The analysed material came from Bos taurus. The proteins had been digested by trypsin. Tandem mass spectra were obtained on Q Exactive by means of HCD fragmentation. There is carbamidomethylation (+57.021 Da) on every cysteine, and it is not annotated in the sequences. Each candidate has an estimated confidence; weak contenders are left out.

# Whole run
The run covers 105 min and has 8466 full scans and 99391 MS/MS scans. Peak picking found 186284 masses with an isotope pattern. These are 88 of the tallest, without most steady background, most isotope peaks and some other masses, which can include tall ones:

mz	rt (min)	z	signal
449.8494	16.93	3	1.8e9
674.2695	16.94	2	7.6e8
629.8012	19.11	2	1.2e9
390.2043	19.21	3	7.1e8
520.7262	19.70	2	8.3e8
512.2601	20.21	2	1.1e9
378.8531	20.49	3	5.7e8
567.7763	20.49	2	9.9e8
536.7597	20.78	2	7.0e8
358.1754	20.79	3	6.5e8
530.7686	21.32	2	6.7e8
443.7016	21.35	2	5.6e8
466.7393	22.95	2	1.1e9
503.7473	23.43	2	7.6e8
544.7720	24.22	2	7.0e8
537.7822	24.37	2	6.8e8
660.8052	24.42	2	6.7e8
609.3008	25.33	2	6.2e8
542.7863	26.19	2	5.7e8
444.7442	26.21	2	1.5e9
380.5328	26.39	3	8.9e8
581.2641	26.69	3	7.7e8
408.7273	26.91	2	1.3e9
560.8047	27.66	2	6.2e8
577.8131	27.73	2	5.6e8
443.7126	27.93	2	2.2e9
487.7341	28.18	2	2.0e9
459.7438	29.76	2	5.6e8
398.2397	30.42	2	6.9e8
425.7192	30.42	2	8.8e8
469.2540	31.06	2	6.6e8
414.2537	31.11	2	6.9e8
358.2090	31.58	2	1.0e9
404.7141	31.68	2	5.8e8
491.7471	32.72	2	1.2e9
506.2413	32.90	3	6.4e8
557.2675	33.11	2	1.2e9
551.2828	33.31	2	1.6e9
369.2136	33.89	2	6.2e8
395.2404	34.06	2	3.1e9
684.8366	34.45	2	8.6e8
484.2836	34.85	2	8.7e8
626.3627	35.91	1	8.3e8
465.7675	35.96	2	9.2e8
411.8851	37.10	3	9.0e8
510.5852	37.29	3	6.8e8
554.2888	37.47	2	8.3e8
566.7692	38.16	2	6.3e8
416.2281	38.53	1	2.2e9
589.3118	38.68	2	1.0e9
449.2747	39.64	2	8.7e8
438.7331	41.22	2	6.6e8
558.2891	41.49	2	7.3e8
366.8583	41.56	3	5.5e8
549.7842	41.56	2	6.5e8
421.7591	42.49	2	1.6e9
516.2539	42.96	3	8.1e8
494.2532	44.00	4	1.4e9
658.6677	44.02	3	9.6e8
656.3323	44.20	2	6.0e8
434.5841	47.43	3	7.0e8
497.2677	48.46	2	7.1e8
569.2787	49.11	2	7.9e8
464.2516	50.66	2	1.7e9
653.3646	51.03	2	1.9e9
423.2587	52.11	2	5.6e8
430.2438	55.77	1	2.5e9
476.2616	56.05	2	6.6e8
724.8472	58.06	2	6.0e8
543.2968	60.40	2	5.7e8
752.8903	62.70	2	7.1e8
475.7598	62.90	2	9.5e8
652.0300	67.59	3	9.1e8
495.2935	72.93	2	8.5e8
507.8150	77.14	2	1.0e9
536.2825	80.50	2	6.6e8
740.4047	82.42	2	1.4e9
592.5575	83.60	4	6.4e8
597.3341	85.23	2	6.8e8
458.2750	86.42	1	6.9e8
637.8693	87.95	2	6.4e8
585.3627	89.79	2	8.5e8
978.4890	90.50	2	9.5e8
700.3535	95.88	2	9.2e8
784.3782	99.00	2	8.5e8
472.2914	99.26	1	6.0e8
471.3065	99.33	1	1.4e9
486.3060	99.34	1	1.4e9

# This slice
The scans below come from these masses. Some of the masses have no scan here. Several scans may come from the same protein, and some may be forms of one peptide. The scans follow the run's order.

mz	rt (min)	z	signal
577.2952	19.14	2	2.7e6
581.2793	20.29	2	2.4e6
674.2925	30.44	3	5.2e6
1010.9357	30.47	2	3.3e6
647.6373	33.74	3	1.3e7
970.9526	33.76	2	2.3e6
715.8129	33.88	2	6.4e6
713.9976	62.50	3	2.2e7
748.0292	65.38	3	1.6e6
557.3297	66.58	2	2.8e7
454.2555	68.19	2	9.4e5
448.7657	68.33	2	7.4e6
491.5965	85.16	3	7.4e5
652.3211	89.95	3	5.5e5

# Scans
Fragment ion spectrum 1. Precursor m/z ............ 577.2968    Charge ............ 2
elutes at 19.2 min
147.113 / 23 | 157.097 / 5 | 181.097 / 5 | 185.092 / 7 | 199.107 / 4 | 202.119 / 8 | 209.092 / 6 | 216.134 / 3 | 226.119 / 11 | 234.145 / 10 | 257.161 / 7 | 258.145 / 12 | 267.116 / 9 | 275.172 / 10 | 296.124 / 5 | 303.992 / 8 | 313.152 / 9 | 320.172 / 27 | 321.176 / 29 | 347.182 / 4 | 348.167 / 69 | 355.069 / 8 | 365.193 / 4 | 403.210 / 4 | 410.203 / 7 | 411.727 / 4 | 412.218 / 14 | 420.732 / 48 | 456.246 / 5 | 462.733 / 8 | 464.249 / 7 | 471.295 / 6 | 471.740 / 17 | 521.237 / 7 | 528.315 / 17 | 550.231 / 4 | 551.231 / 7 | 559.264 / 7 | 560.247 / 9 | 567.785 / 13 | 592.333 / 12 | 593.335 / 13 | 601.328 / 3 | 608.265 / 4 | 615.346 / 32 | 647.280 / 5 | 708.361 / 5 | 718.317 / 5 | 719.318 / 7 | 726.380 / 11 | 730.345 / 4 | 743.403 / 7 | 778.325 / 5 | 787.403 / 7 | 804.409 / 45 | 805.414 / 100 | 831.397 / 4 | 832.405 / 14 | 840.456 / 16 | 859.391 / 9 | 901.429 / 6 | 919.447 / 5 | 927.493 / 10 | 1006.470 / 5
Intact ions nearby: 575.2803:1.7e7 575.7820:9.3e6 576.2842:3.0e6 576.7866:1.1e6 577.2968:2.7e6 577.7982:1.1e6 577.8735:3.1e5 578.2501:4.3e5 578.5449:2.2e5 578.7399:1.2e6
Best hit: EPSPQSGPVQK (firm, 99%)
Fragment annotation:
147.113 y1
199.107 a2
209.092 b2-H2O
257.161 y2-H2O
258.145 y2-NH3
275.172 y2
296.124 b3-H2O
313.152 int. SPQ
410.203 int. PSPQ
411.727 y8-H2O 2+
412.218 y8-NH3 2+
420.732 y8 2+
464.249 y9 2+
471.295 y4
521.237 b5-H2O
528.315 y5
608.265 b6-H2O
615.346 y6
726.380 y7-NH3
743.403 y7
840.456 y8
927.493 y9

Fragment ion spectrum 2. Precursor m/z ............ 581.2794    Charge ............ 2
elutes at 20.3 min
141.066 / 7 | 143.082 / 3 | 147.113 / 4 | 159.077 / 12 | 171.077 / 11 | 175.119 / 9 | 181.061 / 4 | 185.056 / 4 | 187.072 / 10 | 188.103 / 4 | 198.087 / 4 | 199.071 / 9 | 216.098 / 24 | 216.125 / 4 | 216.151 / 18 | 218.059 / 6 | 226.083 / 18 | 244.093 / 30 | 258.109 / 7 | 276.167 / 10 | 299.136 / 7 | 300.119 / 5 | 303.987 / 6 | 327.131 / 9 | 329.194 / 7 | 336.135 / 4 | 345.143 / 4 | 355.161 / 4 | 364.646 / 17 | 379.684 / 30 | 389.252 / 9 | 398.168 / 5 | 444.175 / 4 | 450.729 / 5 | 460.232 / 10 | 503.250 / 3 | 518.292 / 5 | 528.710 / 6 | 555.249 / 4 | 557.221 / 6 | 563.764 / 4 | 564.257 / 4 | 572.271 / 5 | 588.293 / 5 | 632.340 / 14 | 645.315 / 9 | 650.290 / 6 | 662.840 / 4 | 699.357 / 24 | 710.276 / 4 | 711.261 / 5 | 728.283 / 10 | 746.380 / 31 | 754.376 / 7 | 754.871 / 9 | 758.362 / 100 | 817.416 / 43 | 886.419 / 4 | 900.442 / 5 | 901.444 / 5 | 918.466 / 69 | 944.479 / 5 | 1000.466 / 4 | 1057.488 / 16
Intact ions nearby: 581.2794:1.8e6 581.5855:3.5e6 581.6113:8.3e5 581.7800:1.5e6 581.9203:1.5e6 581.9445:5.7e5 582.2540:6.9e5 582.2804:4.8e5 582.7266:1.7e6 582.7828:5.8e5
Best hit: NETANNELTR (firm, 99%)
Fragment annotation:
175.119 y1
216.098 a2
226.083 b2-H2O
244.093 b2
276.167 y2
327.131 b3-H2O
345.143 b3
389.252 y3
398.168 b4-H2O
450.729 y8-H2O 2+
518.292 y4
572.271 parent-H2O 2+
632.340 y5
746.380 y6
817.416 y7
901.444 y8-NH3
918.466 y8

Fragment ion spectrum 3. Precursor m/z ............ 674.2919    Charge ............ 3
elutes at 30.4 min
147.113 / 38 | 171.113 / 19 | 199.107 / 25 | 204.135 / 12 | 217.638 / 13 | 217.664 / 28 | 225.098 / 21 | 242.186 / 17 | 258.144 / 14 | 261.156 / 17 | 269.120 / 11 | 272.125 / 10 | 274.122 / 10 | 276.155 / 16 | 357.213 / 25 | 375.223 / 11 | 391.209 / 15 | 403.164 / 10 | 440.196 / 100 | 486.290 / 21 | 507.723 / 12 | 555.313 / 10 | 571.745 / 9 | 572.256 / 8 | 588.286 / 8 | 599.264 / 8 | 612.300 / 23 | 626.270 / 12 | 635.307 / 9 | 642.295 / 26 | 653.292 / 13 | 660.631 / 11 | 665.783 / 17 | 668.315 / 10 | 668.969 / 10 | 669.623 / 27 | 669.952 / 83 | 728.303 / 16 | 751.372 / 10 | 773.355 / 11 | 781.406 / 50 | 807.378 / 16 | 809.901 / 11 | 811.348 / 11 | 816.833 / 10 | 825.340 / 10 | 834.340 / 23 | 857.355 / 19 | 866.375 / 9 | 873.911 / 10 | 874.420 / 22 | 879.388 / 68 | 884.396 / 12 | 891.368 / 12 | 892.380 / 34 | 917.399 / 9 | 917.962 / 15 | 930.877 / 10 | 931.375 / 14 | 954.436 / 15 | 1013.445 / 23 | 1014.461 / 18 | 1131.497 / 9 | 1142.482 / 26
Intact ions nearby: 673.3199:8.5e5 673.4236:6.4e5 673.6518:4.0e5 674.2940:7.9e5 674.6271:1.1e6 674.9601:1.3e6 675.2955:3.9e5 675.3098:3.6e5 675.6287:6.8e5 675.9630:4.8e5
Best hit: TPSPKEEDEEPES[Phospho]PLEK (firm, 99%)
Fragment annotation:
147.113 y1
171.113 a2
199.107 b2
258.144 a3
276.155 y2
391.209 y7-H3PO4 2+
440.196 y7 2+
486.290 y4
555.313 y5-H3PO4
571.745 b10 2+
599.264 int. PKEED
642.295 y11-H3PO4 2+
653.292 y5
751.372 b7-H2O
781.406 y7-H3PO4
816.833 b14 2+
866.375 b8-H2O
879.388 y7
884.396 b8
1013.445 b9
1142.482 b10

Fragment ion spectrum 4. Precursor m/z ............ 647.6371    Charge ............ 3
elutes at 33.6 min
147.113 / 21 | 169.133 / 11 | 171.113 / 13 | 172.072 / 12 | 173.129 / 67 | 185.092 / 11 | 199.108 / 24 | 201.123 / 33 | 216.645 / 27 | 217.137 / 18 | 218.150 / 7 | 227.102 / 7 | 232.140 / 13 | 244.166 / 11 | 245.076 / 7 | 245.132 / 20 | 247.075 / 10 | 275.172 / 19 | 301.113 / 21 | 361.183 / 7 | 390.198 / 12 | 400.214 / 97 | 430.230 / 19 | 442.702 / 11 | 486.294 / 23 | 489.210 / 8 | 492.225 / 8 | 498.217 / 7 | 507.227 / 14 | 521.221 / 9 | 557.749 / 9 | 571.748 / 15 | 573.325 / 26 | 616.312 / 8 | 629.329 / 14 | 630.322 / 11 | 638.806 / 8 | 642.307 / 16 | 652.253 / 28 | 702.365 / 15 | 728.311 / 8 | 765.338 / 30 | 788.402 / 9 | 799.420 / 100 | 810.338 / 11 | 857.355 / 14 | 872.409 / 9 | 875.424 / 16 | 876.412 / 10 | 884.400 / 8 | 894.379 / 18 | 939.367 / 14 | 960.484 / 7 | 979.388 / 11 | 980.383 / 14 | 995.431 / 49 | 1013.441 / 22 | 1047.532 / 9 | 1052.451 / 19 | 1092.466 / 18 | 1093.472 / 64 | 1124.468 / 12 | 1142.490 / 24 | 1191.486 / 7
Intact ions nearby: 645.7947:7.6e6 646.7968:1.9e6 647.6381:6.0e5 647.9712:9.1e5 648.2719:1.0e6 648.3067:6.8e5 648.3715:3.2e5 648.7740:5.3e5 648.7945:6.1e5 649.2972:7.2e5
Relative to scan 3, this peptide measures about 79.96 Da lighter. The peaks in common include that scan's b2, b8, b9, b10, b10 2+, y1 and y4. Moved by the same mass, divided by the ion's charge: that scan's y5 to 573.325, y7 to 799.420, y7 2+ to 400.214.
Best hit: TPSPKEEDEEPESPLEK (firm, 99%)
Fragment annotation:
147.113 y1
171.113 a2
185.092 int. PS
199.108 b2
227.102 int. EP
245.076 int. ED
400.214 y7 2+
442.702 b8 2+
486.294 y4
498.217 b9-H2O 2+
507.227 b9 2+
571.748 b10 2+
573.325 y5
702.365 y6
728.311 b13 2+
799.420 y7
884.400 b8
995.431 b9-H2O
1013.441 b9
1124.468 b10-H2O
1142.490 b10
Another precursor seems to contribute: NGETELCMEGR/2 at m/z 648.27, with b2 172.072, y2 232.140, b3 301.113, y3 361.183, y4 492.225, y5 652.253, y6 765.338, y7 894.379

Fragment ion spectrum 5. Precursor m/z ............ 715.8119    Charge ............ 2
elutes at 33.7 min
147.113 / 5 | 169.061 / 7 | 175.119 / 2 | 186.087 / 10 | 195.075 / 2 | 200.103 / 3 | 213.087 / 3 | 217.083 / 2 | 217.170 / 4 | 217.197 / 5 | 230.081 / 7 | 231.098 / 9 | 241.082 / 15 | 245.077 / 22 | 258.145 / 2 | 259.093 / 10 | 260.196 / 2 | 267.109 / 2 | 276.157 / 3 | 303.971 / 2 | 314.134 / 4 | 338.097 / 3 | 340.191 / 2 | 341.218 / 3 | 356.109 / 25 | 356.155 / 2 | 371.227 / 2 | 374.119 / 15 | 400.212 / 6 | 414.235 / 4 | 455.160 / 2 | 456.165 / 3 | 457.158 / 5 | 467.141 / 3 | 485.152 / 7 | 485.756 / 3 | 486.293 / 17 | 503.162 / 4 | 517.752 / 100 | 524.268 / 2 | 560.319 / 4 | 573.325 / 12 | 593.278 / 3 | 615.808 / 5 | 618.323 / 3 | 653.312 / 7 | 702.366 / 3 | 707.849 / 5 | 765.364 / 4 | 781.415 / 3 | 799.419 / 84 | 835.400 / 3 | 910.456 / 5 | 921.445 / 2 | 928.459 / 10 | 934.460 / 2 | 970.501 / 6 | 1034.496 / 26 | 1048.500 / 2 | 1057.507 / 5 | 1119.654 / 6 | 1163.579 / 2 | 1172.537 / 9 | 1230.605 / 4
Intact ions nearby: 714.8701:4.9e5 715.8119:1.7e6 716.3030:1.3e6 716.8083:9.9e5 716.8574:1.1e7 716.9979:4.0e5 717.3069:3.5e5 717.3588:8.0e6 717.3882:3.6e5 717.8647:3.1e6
Relative to scan 4, this peptide measures about 510.28 Da lighter. Shared peaks include that scan's y1, y4, y5, y6, y7 and y7 2+. Moved by the same mass: scan 4's b8 to 374.119 (b3 here), b9 to 503.162 (b4 here).
Best hit: EEDEEPESPLEK (firm, 99%)
Fragment annotation:
147.113 y1
217.083 int. ES
231.098 a2
241.082 b2-H2O
245.077 int. ED
258.145 y2-H2O
259.093 b2
276.157 y2
314.134 int. PES
356.109 b3-H2O
371.227 y3-H2O
374.119 b3
400.212 y7 2+
485.152 b4-H2O
486.293 y4
503.162 b4
524.268 int. PESPL
573.325 y5
653.312 int. PESPLE
702.366 y6
781.415 y7-H2O
799.419 y7
910.456 y8-H2O
928.459 y8
1057.507 y9
1172.537 y10

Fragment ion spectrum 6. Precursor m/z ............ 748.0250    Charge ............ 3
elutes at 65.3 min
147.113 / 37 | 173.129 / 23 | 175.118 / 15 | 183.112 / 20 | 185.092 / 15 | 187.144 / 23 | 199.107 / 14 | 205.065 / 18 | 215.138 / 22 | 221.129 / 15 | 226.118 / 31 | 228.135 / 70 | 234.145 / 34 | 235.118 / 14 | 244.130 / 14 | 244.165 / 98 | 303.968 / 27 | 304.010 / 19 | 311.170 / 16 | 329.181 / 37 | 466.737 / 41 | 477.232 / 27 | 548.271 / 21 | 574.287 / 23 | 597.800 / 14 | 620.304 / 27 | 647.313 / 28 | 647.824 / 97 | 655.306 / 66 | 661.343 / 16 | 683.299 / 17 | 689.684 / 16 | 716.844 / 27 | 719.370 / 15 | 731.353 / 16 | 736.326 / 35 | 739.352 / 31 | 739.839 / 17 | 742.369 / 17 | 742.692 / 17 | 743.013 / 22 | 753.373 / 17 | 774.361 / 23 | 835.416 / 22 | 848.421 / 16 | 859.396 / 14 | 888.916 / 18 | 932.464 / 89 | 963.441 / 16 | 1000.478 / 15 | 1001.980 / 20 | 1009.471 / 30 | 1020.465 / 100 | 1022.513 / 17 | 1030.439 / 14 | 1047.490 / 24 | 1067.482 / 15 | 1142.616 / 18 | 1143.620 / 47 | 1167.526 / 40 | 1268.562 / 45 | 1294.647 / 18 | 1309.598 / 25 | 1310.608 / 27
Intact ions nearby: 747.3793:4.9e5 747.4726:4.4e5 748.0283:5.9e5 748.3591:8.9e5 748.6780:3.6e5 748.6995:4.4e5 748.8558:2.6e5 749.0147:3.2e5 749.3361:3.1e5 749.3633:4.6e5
Best hit: DKEEPHPTFLDPSSLAAGDSK at M+1 (good, 90%)
Fragment annotation:
147.113 y1
226.118 b2-H2O
234.145 y2
244.130 b2
466.737 y10 2+
477.232 y5
548.271 y6
574.287 int. PTFLD
597.800 b10 2+
655.306 b11 2+
661.343 y7
731.353 y8-NH3
736.326 b6
753.373 y15 2+
835.416 y9
932.464 y10
1047.490 y11
1309.598 b11
1310.608 b11 isotope

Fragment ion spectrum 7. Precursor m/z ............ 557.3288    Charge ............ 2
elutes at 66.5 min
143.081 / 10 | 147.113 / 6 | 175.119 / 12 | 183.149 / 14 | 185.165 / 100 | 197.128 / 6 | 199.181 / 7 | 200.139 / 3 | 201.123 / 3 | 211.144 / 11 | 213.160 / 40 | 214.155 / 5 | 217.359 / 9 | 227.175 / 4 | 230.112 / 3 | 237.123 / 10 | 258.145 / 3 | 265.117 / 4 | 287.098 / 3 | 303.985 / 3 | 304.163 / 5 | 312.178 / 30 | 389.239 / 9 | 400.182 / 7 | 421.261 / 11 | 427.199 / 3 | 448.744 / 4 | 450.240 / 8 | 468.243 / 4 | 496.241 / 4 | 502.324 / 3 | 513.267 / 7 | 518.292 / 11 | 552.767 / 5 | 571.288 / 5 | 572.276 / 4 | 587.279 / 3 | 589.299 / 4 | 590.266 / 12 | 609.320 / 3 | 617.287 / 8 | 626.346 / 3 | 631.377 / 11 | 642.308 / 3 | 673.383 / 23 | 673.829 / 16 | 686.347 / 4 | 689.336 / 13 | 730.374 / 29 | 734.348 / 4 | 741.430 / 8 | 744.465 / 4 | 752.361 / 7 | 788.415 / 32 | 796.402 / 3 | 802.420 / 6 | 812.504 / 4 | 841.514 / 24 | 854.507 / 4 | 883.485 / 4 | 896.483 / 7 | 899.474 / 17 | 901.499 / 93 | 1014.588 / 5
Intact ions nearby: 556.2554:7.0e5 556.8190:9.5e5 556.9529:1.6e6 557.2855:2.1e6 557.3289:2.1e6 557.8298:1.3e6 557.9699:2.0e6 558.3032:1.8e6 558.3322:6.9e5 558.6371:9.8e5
Best hit: VILDGNILEK (firm, 99%)
Fragment annotation:
147.113 y1
185.165 a2
199.181 int. IL-CO
213.160 b2
227.175 int. IL
258.145 y2-H2O
287.098 int. DGN
389.239 y3
400.182 int. LDGN
502.324 y4
673.383 y6
788.415 y7
883.485 y8-H2O
901.499 y8
1014.588 y9

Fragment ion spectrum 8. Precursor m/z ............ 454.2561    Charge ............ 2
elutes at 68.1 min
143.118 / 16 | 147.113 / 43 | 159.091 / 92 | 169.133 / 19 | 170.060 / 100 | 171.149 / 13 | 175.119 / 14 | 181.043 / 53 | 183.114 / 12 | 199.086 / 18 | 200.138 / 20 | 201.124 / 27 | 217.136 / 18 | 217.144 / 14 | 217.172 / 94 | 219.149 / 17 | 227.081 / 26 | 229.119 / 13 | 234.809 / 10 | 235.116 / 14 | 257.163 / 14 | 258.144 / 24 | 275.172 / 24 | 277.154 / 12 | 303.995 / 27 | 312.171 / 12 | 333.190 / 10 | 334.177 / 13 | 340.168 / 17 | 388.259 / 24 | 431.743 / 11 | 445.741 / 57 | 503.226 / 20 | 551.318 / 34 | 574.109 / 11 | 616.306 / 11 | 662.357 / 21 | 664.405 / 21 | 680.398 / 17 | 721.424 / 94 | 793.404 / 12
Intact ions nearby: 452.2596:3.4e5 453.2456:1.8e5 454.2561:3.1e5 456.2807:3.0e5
Best hit: WGLYLQK (firm, 99%)
Fragment annotation:
147.113 y1
159.091 W immonium
257.163 y2-H2O
258.144 y2-NH3
275.172 y2
334.177 int. GLY
388.259 y3
445.741 parent-NH3 2+
551.318 y4
664.405 y5
721.424 y6

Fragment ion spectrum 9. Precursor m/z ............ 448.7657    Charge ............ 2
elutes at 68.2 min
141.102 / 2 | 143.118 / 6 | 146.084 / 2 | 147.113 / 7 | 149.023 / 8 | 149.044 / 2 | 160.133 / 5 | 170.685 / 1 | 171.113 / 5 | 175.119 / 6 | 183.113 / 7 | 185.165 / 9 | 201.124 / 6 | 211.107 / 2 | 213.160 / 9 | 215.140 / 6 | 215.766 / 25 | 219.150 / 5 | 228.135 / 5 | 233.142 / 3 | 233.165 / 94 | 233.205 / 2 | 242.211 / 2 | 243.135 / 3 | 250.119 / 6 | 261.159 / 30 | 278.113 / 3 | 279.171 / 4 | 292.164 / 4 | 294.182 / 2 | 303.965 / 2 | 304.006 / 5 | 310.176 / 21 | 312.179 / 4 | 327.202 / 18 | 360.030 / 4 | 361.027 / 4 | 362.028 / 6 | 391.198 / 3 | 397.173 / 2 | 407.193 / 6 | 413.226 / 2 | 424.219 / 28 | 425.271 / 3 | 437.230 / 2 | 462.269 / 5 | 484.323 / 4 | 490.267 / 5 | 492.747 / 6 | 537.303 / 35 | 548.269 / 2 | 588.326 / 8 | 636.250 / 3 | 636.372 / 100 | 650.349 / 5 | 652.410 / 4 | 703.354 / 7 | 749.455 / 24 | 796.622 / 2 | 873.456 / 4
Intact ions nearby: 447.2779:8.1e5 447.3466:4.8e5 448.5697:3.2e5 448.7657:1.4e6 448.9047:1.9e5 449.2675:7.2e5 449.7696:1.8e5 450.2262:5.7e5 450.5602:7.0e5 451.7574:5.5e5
Best hit: FLVLNYK (firm, 99%)
Fragment annotation:
147.113 y1
185.165 int. LV-CO
213.160 int. LV
228.135 int. LN
233.165 a2
250.119 int. NY-CO
261.159 b2
278.113 int. NY
292.164 y2-H2O
310.176 y2
327.202 int. VLN
391.198 int. LNY
407.193 y3-NH3
424.219 y3
490.267 int. VLNY
537.303 y4
636.372 y5
749.455 y6

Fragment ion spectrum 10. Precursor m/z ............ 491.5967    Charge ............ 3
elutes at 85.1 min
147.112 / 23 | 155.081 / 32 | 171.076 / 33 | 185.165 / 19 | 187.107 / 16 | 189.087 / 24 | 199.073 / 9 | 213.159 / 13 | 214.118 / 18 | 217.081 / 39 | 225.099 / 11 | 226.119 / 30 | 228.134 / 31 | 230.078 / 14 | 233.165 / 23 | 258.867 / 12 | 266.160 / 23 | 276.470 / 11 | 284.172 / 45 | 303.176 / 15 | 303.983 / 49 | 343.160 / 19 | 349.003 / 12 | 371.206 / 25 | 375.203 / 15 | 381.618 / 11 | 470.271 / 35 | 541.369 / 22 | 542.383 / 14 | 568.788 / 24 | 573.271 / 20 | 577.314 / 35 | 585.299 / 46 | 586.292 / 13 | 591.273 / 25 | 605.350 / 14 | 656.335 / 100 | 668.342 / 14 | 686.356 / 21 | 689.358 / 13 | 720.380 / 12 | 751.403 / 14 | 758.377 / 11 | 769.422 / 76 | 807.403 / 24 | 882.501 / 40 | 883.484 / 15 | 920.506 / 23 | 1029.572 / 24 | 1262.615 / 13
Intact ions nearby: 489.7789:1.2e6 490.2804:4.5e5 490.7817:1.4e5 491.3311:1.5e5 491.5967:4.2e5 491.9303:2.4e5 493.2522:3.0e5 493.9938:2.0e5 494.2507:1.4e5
Best hit: TDGGLFLLADVSHK (firm, 99%)
Fragment annotation:
147.112 y1
187.107 int. VS
189.087 a2
199.073 b2-H2O
217.081 b2
225.099 int. SH
228.134 int. GGL
230.078 int. DGG
266.160 y2-H2O
284.172 y2
343.160 int. DGGL
371.206 y3
375.203 int. GGLF
470.271 y4
573.271 b6-H2O
585.299 y5
591.273 b6
656.335 y6
686.356 y13 2+
751.403 y7-H2O
769.422 y7
882.501 y8
1029.572 y9

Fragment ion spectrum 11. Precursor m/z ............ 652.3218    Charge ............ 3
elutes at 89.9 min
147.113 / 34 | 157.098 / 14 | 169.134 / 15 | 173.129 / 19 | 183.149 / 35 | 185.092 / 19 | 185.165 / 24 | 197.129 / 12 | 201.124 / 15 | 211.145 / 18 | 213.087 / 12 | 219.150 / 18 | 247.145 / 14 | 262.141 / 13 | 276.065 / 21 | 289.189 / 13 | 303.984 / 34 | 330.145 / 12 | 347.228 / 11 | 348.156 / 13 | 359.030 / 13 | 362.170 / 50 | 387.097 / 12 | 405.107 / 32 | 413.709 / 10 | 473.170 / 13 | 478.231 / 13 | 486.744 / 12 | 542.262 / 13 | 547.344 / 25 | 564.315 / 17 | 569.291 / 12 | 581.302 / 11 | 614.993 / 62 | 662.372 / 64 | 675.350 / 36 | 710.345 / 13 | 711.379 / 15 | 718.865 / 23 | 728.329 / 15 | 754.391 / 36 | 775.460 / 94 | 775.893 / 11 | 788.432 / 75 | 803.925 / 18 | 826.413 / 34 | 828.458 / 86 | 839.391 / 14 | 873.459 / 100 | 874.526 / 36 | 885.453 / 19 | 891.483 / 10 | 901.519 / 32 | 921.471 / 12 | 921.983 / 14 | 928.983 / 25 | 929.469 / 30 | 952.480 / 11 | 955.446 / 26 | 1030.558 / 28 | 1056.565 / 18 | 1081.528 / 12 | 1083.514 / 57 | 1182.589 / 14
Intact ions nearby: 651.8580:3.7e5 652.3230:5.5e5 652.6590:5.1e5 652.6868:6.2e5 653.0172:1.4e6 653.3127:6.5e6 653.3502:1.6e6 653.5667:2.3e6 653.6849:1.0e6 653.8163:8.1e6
Best hit: SLPASLAEPDFVM[Oxidation]TDFAK (tentative, 60%); something unlisted (tentative, 40%)
Fragment annotation:
147.113 y1
173.129 a2
201.124 b2
581.302 y5
728.329 y6
Another precursor seems to contribute: LVDHVFDEQVIDSLTVK/3 at m/z 653.02, with y3 347.228, y5 547.344, b5 564.315, y6 662.372, b6 711.379, y7 775.460, b7 826.413, y8 874.526, b8 955.446, b9 1083.514

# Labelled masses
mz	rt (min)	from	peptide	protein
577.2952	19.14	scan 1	EPSPQSGPVQK	PIWIL2
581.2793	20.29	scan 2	NETANNELTR	PIWIL2
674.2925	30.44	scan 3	TPSPKEEDEEPES[Phospho]PLEK	NUCKS1
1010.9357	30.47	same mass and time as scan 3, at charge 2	TPSPKEEDEEPES[Phospho]PLEK	NUCKS1
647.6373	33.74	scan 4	TPSPKEEDEEPESPLEK	NUCKS1
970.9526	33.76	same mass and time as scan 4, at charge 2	TPSPKEEDEEPESPLEK	NUCKS1
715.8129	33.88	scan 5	EEDEEPESPLEK	NUCKS1
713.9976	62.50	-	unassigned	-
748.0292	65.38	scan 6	DKEEPHPTFLDPSSLAAGDSK at M+1	PIWIL2
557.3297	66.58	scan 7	VILDGNILEK	PTGR2
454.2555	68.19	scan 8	WGLYLQK	PIWIL2
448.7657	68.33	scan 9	FLVLNYK	PTGR2
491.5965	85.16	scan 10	TDGGLFLLADVSHK	PIWIL2
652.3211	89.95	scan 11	SLPASLAEPDFVM[Oxidation]TDFAK (uncertain)	UBA1, if the peptide is right

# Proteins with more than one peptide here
- Scans 1, 2, 6, 8 and 10: 5 peptides of Piwi-like protein 2 (PIWIL2, A0AAA9TFZ3). These scans cover residues 145-155, 201-221, 457-470 and 629-645 of its 1060 residues.
- Scans 3, 4 and 5: 2 peptides of Nuclear ubiquitous casein and cyclin-dependent kinase substrate 1 (NUCKS1, Q29S11). These scans cover residues 202-218 of its 243 residues.
- Scans 7 and 9: 2 peptides of Prostaglandin reductase 2 (PTGR2, Q32L99). These scans cover residues 107-116 and 287-293 of its 351 residues.